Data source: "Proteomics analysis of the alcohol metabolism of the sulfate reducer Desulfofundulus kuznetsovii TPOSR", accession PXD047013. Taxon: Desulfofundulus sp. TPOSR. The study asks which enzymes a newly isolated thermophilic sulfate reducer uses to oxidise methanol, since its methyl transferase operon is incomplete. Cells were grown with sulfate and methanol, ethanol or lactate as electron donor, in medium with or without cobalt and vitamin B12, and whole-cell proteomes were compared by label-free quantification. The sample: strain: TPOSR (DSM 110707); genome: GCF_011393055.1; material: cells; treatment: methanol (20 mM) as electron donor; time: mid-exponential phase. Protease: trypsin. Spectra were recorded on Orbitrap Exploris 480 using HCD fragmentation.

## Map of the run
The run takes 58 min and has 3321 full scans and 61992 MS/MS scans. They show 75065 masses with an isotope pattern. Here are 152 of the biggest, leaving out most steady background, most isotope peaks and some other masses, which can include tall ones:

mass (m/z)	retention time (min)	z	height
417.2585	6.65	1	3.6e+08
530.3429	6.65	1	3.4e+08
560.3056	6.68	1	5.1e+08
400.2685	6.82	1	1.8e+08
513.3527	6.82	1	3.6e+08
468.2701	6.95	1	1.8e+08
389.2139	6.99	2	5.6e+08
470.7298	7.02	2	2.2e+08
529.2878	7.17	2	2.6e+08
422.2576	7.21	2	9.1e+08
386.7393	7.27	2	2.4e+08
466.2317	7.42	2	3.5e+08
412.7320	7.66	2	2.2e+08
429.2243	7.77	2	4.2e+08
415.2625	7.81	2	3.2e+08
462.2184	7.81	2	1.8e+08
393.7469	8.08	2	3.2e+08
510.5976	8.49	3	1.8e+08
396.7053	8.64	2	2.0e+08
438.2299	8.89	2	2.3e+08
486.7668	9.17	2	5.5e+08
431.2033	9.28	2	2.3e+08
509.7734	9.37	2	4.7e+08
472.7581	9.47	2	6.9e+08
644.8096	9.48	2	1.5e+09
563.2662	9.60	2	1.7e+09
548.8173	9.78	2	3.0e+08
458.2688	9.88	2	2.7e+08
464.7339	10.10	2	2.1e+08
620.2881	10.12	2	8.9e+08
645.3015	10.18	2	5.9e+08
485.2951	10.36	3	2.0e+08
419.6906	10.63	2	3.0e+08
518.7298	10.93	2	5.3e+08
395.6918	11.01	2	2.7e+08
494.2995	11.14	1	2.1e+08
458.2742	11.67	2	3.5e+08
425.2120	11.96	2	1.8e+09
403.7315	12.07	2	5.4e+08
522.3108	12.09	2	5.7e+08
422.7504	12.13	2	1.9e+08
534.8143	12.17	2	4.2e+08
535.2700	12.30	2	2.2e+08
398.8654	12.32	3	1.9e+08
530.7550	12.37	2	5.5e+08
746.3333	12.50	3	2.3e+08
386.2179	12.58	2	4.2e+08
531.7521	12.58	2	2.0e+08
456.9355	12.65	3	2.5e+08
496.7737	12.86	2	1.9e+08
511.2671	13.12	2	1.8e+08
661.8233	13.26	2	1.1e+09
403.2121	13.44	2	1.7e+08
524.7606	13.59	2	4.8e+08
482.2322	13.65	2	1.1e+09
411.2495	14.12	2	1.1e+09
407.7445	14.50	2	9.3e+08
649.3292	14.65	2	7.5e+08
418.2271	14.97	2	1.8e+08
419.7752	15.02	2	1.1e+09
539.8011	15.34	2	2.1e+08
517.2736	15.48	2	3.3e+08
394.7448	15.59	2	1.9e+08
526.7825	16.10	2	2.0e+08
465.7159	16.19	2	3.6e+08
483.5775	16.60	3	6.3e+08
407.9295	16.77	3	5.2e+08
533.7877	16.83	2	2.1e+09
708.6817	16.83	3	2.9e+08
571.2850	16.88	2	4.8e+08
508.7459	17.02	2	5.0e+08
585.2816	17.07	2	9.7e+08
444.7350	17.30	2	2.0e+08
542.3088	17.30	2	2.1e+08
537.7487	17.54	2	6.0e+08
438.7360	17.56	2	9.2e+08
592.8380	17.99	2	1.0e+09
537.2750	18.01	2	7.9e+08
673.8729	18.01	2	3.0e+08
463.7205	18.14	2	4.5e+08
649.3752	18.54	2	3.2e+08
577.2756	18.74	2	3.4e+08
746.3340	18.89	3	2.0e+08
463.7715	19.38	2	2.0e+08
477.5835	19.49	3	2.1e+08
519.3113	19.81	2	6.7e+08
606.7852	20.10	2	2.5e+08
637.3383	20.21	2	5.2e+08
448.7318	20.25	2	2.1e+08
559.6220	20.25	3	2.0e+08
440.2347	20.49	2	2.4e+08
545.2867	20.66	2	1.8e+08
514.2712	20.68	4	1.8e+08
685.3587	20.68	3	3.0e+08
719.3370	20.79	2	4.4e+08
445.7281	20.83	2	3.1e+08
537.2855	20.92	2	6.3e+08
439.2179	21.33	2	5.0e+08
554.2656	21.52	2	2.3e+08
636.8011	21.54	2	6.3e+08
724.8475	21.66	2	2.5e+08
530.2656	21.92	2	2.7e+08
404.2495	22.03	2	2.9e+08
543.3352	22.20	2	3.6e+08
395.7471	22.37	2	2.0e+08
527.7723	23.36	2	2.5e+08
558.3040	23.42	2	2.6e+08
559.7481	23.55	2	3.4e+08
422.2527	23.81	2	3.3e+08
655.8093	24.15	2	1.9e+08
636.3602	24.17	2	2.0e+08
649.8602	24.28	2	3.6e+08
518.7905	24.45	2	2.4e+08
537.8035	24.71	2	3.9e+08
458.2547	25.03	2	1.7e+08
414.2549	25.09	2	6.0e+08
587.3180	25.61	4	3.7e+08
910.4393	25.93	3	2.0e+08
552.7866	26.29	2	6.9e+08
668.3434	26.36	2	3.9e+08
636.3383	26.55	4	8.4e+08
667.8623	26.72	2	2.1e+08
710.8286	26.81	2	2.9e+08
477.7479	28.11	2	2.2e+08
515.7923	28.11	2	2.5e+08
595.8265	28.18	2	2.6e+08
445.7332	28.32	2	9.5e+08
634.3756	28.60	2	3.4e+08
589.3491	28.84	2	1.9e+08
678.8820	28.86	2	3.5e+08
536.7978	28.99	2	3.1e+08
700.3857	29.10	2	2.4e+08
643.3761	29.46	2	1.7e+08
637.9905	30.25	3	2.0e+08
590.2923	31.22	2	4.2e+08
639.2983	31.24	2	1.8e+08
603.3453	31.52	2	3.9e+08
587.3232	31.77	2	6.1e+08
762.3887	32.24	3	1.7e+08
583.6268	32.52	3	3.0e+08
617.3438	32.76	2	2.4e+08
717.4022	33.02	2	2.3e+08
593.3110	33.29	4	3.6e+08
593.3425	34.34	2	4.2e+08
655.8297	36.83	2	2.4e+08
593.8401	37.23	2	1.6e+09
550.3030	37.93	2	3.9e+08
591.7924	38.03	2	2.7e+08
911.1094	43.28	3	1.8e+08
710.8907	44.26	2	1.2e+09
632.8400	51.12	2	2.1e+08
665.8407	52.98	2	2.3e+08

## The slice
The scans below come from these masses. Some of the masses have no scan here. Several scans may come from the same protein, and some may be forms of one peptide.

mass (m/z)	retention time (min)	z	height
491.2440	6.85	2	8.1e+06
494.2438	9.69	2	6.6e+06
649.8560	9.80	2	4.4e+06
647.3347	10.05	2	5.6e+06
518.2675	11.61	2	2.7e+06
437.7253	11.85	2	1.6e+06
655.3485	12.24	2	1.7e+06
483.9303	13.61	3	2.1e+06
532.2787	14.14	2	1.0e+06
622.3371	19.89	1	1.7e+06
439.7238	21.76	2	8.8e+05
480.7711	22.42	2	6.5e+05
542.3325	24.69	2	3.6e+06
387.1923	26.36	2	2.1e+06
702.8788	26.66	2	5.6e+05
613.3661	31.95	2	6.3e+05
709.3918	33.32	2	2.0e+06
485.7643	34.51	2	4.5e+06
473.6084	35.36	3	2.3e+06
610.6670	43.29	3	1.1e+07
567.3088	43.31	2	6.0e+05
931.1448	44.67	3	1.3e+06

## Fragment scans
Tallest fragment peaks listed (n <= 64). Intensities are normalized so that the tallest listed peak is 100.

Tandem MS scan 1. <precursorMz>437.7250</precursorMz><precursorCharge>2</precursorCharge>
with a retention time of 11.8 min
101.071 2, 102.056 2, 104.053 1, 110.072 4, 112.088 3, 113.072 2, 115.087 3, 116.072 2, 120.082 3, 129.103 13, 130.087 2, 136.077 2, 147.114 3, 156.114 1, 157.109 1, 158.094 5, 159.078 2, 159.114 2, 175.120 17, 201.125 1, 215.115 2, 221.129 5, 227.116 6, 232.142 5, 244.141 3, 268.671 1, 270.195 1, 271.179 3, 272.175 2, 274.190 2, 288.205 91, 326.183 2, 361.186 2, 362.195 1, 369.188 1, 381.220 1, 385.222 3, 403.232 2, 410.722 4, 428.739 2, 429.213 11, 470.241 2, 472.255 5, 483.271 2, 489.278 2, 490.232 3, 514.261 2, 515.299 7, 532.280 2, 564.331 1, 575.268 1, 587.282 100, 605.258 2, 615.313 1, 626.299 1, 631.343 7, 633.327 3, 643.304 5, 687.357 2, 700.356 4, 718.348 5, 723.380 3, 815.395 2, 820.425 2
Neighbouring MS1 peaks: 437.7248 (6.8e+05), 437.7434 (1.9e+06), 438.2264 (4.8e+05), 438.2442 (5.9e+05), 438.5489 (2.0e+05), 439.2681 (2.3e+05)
Peak labels: 175.120: y1, 232.142: y2, 361.186: y3, 490.232: y4, 605.258: y5, 718.348: y6, 270.195: b2, 385.222: b3, 514.261: b4, 643.304: b5, 157.109: y1-H2O, 158.094: y1-NH3, 215.115: y2-NH3, 615.313: a5, 429.213: p-NH3++, 102.056: imm. E, 112.088: imm. R-NH3
Assignment: RLDEEGR (70%); RIDEEGR (30%)

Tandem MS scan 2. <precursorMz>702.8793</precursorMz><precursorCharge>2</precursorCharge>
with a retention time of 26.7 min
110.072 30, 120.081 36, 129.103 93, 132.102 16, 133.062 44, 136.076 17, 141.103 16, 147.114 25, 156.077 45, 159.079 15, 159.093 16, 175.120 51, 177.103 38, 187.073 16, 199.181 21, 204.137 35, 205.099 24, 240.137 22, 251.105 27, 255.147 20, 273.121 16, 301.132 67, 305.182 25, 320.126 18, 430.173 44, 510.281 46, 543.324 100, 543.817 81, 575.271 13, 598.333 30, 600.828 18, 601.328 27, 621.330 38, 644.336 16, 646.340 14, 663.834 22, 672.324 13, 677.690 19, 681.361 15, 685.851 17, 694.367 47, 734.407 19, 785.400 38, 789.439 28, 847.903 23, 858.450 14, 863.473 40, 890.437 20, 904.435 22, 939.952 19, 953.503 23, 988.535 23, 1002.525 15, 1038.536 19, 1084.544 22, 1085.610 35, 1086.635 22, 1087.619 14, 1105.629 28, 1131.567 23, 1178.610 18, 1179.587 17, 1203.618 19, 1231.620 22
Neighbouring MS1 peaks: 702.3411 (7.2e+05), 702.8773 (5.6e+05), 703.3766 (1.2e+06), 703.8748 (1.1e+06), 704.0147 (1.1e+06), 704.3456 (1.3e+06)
Peak labels: 147.114: y1, 204.137: y2, 305.182: y3, 789.439: y7, 1085.610: y10, 543.324: y10++, 600.828: y11++, 205.099: b2, 320.126: b3, 858.450: b8, 129.103: y1-H2O, 177.103: a2, 694.367: p-NH3++, 120.081: imm. F, 601.328: y11++ isotope
Assignment: GFDPAKEIELTGK (99%)

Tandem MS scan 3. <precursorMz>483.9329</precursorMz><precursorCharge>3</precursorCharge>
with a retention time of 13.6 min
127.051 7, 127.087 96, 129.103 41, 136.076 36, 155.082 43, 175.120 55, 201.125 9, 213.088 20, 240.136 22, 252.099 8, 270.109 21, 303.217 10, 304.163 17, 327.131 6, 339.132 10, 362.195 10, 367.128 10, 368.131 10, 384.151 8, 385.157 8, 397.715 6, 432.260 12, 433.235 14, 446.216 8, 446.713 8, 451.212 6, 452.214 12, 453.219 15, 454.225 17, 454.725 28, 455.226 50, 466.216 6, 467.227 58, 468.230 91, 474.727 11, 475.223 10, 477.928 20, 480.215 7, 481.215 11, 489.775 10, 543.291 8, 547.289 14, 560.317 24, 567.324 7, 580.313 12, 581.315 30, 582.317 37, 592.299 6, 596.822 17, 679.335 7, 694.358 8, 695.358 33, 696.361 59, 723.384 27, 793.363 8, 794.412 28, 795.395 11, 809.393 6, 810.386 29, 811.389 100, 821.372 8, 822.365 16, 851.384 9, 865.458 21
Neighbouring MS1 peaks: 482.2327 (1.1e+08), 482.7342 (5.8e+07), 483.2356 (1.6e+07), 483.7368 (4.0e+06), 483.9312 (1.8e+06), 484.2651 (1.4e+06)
Peak labels: 175.120: y1, 303.217: y2, 432.260: y3, 560.317: y4, 723.384: y5, 362.195: y5++, 397.715: y6++, 865.458: y7, 433.235: y7++, 489.775: y8++, 547.289: y9++, 596.822: y10++, 543.291: y4-NH3, 240.136: b2-H2O, 477.928: p-H2O+++, 136.076: imm. Y
Assignment: EKVDIAAYQEKR (99%)

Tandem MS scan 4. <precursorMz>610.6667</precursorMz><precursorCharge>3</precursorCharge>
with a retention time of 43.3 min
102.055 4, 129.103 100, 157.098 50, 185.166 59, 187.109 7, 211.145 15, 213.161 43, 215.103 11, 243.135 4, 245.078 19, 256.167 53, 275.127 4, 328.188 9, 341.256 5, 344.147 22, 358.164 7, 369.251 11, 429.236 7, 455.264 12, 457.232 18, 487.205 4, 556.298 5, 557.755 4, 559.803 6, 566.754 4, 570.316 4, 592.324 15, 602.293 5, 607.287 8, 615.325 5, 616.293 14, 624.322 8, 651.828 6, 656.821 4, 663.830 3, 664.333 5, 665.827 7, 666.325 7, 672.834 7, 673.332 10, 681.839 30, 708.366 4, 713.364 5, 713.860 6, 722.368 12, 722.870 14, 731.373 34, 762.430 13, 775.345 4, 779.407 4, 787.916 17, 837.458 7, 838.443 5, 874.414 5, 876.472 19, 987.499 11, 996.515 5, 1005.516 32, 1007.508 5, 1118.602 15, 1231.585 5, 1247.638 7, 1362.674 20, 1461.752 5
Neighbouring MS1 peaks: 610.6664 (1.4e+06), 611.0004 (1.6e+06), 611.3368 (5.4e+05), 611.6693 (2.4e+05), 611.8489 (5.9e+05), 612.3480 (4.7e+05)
Peak labels: 455.264: y4, 592.324: y5, 762.430: y7, 876.472: y8, 1005.516: y9, 1118.602: y10, 559.803: y10++, 1247.638: y11, 624.322: y11++, 1362.674: y12, 681.839: y12++, 1461.752: y13, 731.373: y13++, 787.916: y14++, 837.458: y15++, 157.098: b2, 256.167: b3, 369.251: b4, 213.161: y2-H2O, 987.499: y9-H2O, 615.325: y11-H2O++, 672.834: y12-H2O++, 673.332: y12-NH3++, 722.368: y13-H2O++, 779.407: y14-NH3++, 129.103: a2, 341.256: a4, 187.109: internal-SV, 215.103: internal-VD, 243.135: internal-EI, 245.078: internal-DE, 275.127: internal-HH, 328.188: internal-LVD, 344.147: internal-VDE, 358.164: internal-DEI, 457.232: internal-LVDE, 487.205: internal-DEIE, 102.055: imm. E, 722.870: y13-H2O++ isotope
Assignment: GVVLVDEIENGLHHSVL (99%)

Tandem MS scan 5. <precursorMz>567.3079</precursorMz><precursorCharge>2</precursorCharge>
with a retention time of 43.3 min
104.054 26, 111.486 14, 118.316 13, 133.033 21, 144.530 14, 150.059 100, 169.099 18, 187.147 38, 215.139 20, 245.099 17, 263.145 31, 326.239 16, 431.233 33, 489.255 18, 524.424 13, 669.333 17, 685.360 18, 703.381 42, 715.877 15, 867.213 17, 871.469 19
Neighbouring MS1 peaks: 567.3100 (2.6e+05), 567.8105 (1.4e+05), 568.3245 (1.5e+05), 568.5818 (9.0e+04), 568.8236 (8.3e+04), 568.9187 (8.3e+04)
Peak labels: 150.059: y1, 263.145: y2, 431.233: y4, 215.139: b2, 703.381: b7, 871.469: b9, 187.147: a2, 169.099: internal-AP, 104.054: imm. M
Assignment: TLGFVNAPALM (80%)

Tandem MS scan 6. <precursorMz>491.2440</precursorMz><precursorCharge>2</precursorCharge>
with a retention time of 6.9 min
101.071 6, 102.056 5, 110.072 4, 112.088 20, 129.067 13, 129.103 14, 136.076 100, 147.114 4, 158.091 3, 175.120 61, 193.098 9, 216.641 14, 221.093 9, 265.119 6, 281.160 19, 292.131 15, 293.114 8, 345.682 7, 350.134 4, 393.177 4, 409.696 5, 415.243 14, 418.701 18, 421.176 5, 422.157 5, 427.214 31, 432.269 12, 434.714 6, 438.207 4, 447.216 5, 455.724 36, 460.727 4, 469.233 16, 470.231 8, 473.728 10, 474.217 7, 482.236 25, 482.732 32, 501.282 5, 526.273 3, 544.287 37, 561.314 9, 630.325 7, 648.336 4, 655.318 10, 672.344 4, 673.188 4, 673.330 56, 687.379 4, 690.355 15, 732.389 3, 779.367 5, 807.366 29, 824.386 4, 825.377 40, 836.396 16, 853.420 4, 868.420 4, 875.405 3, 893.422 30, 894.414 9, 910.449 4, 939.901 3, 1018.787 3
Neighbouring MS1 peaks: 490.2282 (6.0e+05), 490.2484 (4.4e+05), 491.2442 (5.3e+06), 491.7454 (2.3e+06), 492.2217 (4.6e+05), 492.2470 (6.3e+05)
Peak labels: 175.120: y1, 432.269: y3, 561.314: y4, 281.160: y4++, 690.355: y5, 345.682: y5++, 853.420: y6, 427.214: y6++, 910.449: y7, 455.724: y7++, 129.067: b2, 292.131: b3, 421.176: b4, 807.366: b7, 158.091: y1-NH3, 415.243: y3-NH3, 544.287: y4-NH3, 672.344: y5-H2O, 673.330: y5-NH3, 836.396: y6-NH3, 418.701: y6-NH3++, 893.422: y7-NH3, 447.216: y7-NH3++, 101.071: a2, 393.177: a4, 779.367: a7, 482.236: p-H2O++, 482.732: p-NH3++, 193.098: internal-GY-CO, 221.093: internal-GY, 265.119: internal-YE-CO, 293.114: internal-YE, 350.134: internal-GYE, 422.157: internal-YEE, 102.056: imm. E, 112.088: imm. R-NH3, 136.076: imm. Y
Assignment: AGYEETRR (99%)

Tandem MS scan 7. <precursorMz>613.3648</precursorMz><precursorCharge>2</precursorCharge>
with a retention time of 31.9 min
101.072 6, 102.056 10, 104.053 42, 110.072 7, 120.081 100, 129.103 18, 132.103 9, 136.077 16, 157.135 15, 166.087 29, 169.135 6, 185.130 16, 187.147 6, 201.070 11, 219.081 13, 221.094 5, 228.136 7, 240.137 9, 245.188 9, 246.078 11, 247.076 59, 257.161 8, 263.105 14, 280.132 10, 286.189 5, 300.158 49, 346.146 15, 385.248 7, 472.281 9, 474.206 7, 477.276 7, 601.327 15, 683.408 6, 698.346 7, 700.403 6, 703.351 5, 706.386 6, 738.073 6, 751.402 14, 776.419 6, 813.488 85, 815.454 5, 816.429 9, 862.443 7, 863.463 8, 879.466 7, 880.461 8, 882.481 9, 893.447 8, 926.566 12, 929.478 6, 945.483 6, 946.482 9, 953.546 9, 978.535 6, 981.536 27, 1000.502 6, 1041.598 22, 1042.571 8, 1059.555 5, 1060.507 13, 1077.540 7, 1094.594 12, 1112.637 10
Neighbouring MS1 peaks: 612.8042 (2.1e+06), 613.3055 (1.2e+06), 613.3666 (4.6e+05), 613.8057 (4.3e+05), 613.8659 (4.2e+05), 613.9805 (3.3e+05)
Peak labels: 132.103: y1, 245.188: y2, 813.488: y7, 926.566: y8, 1041.598: y9, 1112.637: y10, 185.130: b2, 300.158: b3, 882.481: b8, 981.536: b9, 157.135: a2, 953.546: a9, 102.056: imm. E
Assignment: LADLPSREVLL (99%)

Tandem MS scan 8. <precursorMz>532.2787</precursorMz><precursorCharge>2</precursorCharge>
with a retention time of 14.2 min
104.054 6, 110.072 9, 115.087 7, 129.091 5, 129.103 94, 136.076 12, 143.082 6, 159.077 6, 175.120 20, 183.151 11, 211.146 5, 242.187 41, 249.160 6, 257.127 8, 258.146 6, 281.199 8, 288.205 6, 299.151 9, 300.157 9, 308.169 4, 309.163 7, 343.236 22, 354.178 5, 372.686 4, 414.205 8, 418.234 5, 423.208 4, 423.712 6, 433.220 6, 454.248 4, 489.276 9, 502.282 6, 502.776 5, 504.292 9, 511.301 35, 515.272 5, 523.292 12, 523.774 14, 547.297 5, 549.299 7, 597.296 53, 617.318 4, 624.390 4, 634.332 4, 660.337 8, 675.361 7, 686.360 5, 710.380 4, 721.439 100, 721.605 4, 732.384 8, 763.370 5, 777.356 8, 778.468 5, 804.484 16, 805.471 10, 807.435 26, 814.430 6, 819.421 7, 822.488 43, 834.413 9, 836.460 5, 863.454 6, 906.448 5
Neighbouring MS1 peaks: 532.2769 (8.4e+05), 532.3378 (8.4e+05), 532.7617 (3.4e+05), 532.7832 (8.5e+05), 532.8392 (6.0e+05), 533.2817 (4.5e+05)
Peak labels: 175.120: y1, 597.296: y5, 299.151: y5++, 710.380: y6, 807.435: y7, 143.082: b2, 257.127: b3, 354.178: b4, 115.087: a2, 104.054: imm. M, 110.072: imm. H
Assignment: AANPIPGMHR (98%)

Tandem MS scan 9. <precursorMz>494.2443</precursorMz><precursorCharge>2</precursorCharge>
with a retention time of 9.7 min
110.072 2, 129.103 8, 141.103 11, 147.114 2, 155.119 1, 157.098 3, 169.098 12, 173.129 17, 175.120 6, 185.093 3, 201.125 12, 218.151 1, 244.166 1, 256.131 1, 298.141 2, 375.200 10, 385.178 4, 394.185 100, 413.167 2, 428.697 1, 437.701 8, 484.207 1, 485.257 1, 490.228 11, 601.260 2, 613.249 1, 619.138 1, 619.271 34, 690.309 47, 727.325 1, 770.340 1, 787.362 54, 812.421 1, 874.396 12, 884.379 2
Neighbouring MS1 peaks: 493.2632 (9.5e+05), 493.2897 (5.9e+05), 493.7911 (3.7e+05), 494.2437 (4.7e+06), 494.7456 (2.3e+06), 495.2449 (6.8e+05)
Peak labels: 175.120: y1, 375.200: y3, 490.228: y4, 619.271: y5, 690.309: y6, 787.362: y7, 394.185: y7++, 874.396: y8, 437.701: y8++, 201.125: b2, 601.260: y5-H2O, 770.340: y7-NH3, 385.178: y7-H2O++, 428.697: y8-H2O++, 173.129: a2, 141.103: internal-PA-CO, 157.098: internal-SP-CO, 169.098: internal-PA, 185.093: internal-SP, 256.131: internal-SPA, 298.141: internal-PAE, 413.167: internal-PAED, 484.207: internal-PAEDA, 613.249: internal-PAEDAE
Assignment: ISPAEDAER (99%)

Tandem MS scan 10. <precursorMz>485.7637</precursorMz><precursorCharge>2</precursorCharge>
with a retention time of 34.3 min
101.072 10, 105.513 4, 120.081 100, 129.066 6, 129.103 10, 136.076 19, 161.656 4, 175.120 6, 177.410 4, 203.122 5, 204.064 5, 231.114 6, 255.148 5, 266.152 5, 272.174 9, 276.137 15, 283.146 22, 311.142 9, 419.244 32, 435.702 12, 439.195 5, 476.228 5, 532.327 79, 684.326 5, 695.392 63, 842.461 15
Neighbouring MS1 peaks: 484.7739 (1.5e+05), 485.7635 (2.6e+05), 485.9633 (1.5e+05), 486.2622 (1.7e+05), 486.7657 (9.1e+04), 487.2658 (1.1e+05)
Peak labels: 175.120: y1, 272.174: y2, 419.244: y3, 532.327: y4, 695.392: y5, 842.461: y6, 129.066: b2, 276.137: b3, 255.148: y2-NH3, 101.072: a2, 283.146: internal-FY-CO, 311.142: internal-FY, 120.081: imm. F, 136.076: imm. Y
Assignment: GAFYLFPR (99%)

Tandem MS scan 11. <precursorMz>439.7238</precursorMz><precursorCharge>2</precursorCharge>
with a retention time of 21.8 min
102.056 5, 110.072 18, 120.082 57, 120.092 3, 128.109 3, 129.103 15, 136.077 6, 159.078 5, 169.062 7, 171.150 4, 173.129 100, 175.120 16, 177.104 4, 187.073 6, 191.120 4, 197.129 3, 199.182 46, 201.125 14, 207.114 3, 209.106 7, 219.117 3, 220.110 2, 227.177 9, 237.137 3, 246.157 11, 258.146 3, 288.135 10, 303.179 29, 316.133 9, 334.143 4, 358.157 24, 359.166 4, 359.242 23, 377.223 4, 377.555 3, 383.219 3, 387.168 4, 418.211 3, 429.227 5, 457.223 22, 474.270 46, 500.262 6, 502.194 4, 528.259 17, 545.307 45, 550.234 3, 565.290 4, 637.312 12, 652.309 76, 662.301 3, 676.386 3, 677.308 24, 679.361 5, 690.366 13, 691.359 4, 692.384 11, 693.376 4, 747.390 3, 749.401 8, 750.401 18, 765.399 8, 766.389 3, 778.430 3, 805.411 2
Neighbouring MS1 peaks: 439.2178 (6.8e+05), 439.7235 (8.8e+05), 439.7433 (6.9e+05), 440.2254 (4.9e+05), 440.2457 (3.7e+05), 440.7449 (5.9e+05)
Peak labels: 175.120: y1, 246.157: y2, 359.242: y3, 474.270: y4, 545.307: y5, 692.384: y6, 749.401: y7, 187.073: b2, 334.143: b3, 169.062: b2-H2O, 316.133: b3-H2O, 387.168: b4-H2O, 502.194: b5-H2O, 102.056: a1, 159.078: a2, 120.082: imm. F
Assignment: EGFADIAR (99%)

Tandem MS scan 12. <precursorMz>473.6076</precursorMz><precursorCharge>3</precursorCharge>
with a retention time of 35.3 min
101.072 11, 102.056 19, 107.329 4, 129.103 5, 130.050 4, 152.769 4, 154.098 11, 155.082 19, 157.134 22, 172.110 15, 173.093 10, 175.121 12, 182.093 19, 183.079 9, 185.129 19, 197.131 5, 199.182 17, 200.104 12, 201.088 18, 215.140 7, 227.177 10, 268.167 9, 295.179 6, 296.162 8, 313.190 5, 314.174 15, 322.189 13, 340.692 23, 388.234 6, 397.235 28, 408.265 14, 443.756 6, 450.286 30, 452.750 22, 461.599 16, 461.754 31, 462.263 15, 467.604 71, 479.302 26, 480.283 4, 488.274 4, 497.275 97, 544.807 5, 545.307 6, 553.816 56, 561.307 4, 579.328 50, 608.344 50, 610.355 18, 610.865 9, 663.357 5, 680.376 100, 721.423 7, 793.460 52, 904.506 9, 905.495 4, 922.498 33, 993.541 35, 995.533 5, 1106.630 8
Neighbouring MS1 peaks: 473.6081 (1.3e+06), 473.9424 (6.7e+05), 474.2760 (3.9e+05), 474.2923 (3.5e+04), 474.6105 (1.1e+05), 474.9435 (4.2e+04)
Peak labels: 175.121: y1, 322.189: y2, 450.286: y3, 579.328: y4, 680.376: y5, 340.692: y5++, 793.460: y6, 397.235: y6++, 922.498: y7, 461.754: y7++, 993.541: y8, 497.275: y8++, 1106.630: y9, 553.816: y9++, 610.355: y10++, 200.104: b2, 313.190: b3, 663.357: y5-NH3, 388.234: y6-H2O++, 904.506: y7-H2O, 452.750: y7-H2O++, 488.274: y8-H2O++, 544.807: y9-H2O++, 545.307: y9-NH3++, 182.093: b2-H2O, 183.079: b2-NH3, 295.179: b3-H2O, 296.162: b3-NH3, 408.265: b4-H2O, 479.302: b5-H2O, 480.283: b5-NH3, 608.344: b6-H2O, 721.423: b7-H2O, 101.072: a1, 172.110: a2, 467.604: p-H2O+++, 157.134: internal-AI-CO, 173.093: internal-AE-CO, 185.129: internal-AI, 197.131: internal-LT-H2O, 199.182: internal-IL-CO, 201.088: internal-AE, 215.140: internal-LT, 227.177: internal-IL, 314.174: internal-LAE, 102.056: imm. E
Assignment: QAILAELTEKFR (99%)

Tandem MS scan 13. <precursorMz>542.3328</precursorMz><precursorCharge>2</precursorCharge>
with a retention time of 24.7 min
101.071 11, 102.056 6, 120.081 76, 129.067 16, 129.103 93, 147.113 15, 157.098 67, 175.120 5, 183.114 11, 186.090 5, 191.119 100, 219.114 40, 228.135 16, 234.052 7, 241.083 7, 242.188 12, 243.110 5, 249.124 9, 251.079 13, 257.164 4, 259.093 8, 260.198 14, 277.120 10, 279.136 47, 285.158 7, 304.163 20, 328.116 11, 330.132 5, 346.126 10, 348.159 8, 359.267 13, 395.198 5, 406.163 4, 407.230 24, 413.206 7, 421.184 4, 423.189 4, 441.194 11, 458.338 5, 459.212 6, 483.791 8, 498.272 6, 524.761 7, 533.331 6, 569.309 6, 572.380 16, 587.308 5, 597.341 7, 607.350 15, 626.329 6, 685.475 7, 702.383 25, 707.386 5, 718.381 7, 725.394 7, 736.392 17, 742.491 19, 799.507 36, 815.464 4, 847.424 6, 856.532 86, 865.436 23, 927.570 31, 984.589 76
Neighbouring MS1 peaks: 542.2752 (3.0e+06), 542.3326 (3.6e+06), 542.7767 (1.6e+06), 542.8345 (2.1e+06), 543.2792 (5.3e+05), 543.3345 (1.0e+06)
Peak labels: 147.113: y1, 260.198: y2, 359.267: y3, 458.338: y4, 572.380: y5, 742.491: y7, 799.507: y8, 856.532: y9, 927.570: y10, 984.589: y11, 157.098: b2, 228.135: b3, 285.158: b4, 626.329: b8, 725.394: b9, 242.188: y2-H2O, 707.386: b9-H2O, 129.103: a2, 257.164: a4, 533.331: p-H2O++, 101.071: internal-GA-CO, 129.067: internal-GA, 186.090: internal-GAG, 243.110: internal-GAGG
Assignment: VGAGGGLNVVLK (99%)

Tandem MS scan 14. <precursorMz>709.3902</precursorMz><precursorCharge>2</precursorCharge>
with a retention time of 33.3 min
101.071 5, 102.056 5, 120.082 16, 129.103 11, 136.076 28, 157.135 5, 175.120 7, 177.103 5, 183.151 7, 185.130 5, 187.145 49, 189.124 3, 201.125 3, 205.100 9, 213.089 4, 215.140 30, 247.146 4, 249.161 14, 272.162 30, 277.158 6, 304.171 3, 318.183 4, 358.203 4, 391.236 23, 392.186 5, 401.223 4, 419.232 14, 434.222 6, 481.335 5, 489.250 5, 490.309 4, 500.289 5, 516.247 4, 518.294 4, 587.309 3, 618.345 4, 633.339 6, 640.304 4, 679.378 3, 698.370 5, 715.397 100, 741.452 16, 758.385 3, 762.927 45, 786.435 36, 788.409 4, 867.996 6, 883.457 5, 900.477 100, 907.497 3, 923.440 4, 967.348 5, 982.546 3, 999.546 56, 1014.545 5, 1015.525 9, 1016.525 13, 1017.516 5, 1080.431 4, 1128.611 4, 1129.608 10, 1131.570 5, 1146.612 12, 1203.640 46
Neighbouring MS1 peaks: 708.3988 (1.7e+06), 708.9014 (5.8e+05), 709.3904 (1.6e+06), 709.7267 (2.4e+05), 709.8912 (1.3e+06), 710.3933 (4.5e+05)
Peak labels: 175.120: y1, 434.222: y3, 618.345: y5, 715.397: y6, 358.203: y6++, 786.435: y7, 900.477: y8, 999.546: y9, 1146.612: y10, 1203.640: y11, 215.140: b2, 272.162: b3, 419.232: b4, 698.370: y6-NH3, 883.457: y8-NH3, 401.223: b4-H2O, 500.289: b5-H2O, 187.145: a2, 391.236: a4, 157.135: internal-AL-CO, 177.103: internal-GF-CO, 185.130: internal-AL, 205.100: internal-GF, 247.146: internal-FV, 318.183: internal-LGF, 101.071: imm. Q, 120.082: imm. F
Assignment: TLGFVNAPALMQR (99%)

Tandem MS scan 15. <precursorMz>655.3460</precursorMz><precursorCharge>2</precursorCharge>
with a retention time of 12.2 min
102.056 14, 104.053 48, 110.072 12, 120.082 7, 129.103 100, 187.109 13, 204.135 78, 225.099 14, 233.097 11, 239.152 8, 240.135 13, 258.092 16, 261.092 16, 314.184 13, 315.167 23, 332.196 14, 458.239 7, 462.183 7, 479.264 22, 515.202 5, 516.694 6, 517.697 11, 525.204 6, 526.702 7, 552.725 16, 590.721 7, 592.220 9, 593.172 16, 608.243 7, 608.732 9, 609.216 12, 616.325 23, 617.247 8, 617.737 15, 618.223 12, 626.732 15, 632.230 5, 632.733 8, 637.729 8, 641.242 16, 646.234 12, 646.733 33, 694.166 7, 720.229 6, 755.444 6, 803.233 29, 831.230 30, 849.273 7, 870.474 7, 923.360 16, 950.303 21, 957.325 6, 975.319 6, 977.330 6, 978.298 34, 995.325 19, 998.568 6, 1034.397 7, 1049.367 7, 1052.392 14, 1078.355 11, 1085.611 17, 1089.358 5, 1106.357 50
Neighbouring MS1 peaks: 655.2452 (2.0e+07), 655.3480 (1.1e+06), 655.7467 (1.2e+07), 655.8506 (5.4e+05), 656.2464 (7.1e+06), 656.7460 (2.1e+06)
Peak labels: 458.239: y4, 755.444: y7, 870.474: y8, 998.568: y9, 1085.611: y10, 225.099: b2, 102.056: imm. E, 110.072: imm. H
Assignment: SHSKDLALPGER (65%)

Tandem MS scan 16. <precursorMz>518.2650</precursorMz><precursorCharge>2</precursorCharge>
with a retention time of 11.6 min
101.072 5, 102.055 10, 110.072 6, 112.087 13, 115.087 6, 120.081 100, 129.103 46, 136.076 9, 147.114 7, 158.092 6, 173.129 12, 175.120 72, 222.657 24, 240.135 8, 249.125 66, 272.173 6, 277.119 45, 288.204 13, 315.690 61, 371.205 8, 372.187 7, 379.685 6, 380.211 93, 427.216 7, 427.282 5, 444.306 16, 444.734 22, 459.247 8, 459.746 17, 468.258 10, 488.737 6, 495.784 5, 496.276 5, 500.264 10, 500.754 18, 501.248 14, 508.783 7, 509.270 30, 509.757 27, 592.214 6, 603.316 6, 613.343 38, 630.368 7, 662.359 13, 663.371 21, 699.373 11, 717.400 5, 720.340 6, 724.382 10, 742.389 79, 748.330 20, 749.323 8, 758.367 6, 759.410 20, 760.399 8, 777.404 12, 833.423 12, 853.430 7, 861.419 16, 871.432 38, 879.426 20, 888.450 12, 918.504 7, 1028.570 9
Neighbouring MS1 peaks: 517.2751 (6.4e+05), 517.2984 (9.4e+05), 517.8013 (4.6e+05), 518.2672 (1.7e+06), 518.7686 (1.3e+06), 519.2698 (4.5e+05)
Peak labels: 175.120: y1, 288.204: y2, 444.306: y3, 630.368: y5, 315.690: y5++, 759.410: y6, 380.211: y6++, 888.450: y7, 444.734: y7++, 277.119: b2, 748.330: b6, 861.419: b7, 158.092: y1-NH3, 427.282: y3-NH3, 613.343: y5-NH3, 742.389: y6-NH3, 371.205: y6-H2O++, 871.432: y7-NH3, 249.125: a2, 833.423: a7, 509.757: p-NH3++, 102.055: imm. E, 112.087: imm. R-NH3, 120.081: imm. F
Assignment: FEEGERLR (90%)

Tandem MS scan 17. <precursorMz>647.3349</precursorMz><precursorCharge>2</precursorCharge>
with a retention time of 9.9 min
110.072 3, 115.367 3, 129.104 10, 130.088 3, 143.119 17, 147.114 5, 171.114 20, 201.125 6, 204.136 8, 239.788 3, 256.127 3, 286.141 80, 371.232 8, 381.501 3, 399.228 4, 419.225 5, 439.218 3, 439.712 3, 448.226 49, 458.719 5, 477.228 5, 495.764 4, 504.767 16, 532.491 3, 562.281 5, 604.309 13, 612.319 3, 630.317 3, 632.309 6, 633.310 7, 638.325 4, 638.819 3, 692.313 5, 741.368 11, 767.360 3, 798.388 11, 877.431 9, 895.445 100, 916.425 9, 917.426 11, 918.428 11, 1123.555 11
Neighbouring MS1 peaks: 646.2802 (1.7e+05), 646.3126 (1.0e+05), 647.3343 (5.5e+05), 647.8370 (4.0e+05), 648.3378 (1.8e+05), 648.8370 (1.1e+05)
Peak labels: 147.114: y1, 204.136: y2, 419.225: y4, 604.309: y6, 741.368: y7, 798.388: y8, 895.445: y9, 448.226: y9++, 504.767: y10++, 1123.555: y11, 562.281: y11++, 171.114: b2, 286.141: b3, 399.228: b4, 129.104: y1-H2O, 130.088: y1-NH3, 877.431: y9-H2O, 439.218: y9-H2O++, 439.712: y9-NH3++, 495.764: y10-H2O++, 143.119: a2, 371.232: a4, 638.325: p-H2O++, 638.819: p-NH3++, 110.072: imm. H
Assignment: AVDLPGHGQSQGK (99%)

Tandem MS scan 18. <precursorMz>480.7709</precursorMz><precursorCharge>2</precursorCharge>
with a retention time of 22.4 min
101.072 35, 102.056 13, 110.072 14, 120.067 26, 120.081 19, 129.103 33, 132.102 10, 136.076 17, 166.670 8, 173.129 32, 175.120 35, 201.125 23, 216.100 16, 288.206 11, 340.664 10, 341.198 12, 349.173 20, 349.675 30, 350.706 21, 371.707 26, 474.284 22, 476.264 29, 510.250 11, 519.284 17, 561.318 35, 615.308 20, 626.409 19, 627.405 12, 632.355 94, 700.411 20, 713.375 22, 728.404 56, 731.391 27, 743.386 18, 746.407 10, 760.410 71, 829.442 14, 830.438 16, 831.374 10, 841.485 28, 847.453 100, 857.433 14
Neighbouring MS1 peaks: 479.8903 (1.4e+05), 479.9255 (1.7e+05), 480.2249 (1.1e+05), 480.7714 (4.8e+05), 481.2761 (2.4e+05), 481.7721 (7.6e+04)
Peak labels: 175.120: y1, 288.206: y2, 474.284: y3, 561.318: y4, 632.355: y5, 760.410: y6, 847.453: y7, 201.125: b2, 743.386: y6-NH3, 371.707: y6-H2O++, 829.442: y7-H2O, 173.129: a2, 216.100: internal-SQ, 101.072: imm. Q
Assignment: LSQASWIR (99%)

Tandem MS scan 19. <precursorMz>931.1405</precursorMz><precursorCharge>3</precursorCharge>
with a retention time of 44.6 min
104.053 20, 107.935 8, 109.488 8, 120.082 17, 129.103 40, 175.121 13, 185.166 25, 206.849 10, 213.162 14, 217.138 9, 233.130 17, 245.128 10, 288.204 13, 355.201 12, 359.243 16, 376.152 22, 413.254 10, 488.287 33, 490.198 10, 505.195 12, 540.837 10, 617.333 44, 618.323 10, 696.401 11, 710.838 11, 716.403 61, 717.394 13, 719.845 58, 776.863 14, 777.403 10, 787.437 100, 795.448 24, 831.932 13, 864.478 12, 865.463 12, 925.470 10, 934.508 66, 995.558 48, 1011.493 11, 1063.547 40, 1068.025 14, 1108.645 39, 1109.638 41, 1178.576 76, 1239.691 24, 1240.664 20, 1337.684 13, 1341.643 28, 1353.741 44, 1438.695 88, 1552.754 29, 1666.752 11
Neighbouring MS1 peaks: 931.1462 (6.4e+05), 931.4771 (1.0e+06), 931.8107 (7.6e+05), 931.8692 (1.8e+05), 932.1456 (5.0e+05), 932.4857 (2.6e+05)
Peak labels: 175.121: y1, 288.204: y2, 359.243: y3, 488.287: y4, 617.333: y5, 716.403: y6, 787.437: y7, 934.508: y8, 1063.547: y9, 1178.576: y10, 1341.643: y11, 1438.695: y12, 719.845: y12++, 1552.754: y13, 776.863: y13++, 413.254: b4, 795.448: b8, 995.558: b10, 1108.645: b11, 1239.691: b12, 1353.741: b13, 710.838: y12-H2O++, 1666.752: y14-NH3, 1068.025: y19-H2O++, 864.478: b9-H2O, 865.463: b9-NH3, 717.394: b14-NH3++, 925.470: p-NH3+++, 376.152: internal-PYD, 490.198: internal-NPYD, 505.195: internal-PYDE, 104.053: imm. M, 120.082: imm. F
Assignment: GKINPEGVSLIMNPYDEFAVEEALR (98%)

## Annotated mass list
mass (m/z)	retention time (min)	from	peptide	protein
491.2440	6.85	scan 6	AGYEETRR	Aspartate aminotransferase (A0A1M6MMJ2)
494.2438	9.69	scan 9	ISPAEDAER	AAA family ATPase (A0A6N7IMD9)
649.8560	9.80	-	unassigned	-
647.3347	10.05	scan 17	AVDLPGHGQSQGK	Pimeloyl-ACP methyl ester carboxylesterase (A0A1M6DFB6)
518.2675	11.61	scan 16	FEEGERLR	Aspartate aminotransferase (A0A1M6MMJ2)
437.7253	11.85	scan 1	RLDEEGR (I or L uncertain)	rplF
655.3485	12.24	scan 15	SHSKDLALPGER (uncertain)	Aspartate aminotransferase (A0A1M6MMJ2), if the peptide is right
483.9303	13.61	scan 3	EKVDIAAYQEKR	Aspartate aminotransferase (A0A1M6MMJ2)
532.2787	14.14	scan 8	AANPIPGMHR	Aspartate aminotransferase (A0A1M6MMJ2)
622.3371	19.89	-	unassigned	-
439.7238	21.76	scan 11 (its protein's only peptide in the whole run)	EGFADIAR	Serine hydrolase (A0A6N7IS80) (rests on one peptide)
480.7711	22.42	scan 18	LSQASWIR	Aspartate aminotransferase (A0A1M6MMJ2)
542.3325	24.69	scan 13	VGAGGGLNVVLK	Aspartate aminotransferase (A0A1M6MMJ2)
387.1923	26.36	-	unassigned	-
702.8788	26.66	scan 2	GFDPAKEIELTGK	a variant or close relative of AAA family ATPase (A0A6N7IMD9)
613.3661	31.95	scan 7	LADLPSREVLL	rplJ
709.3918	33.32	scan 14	TLGFVNAPALMQR	Aspartate aminotransferase (A0A1M6MMJ2)
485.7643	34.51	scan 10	GAFYLFPR	Aspartate aminotransferase (A0A1M6MMJ2)
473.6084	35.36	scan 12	QAILAELTEKFR	rplJ
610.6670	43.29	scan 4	GVVLVDEIENGLHHSVL	AAA family ATPase (A0A6N7IMD9)
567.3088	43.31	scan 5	TLGFVNAPALM (uncertain)	Aspartate aminotransferase (A0A1M6MMJ2), if the peptide is right
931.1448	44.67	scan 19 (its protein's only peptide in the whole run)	GKINPEGVSLIMNPYDEFAVEEALR	Electron transfer flavoprotein domain-containing protein (A0A1M6IM35) (rests on one peptide)

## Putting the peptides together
- Scans 2, 4 and 9: 3 peptides of AAA family ATPase (GFC01_00425, A0A6N7IMD9, Desulfofundulus thermobenzoicus) or of its close relatives.
- Scans 3, 6, 8, 10, 13, 14, 16 and 18: 8 peptides of Aspartate aminotransferase (SAMN02745219_03478, A0A1M6MMJ2, Desulfofundulus thermosubterraneus). These scans cover residues 11-18, 21-28, 60-69, 74-81, 104-115, 278-290, 298-309 and 328-335 of its 395 residues. Scans 5 and 15 may belong here too.
- Scans 7 and 12: 2 peptides of Large ribosomal subunit protein uL10 (rplJ, A0A1M6LZF4, Desulfofundulus thermosubterraneus). These scans cover residues 8-19 and 125-135 of its 177 residues.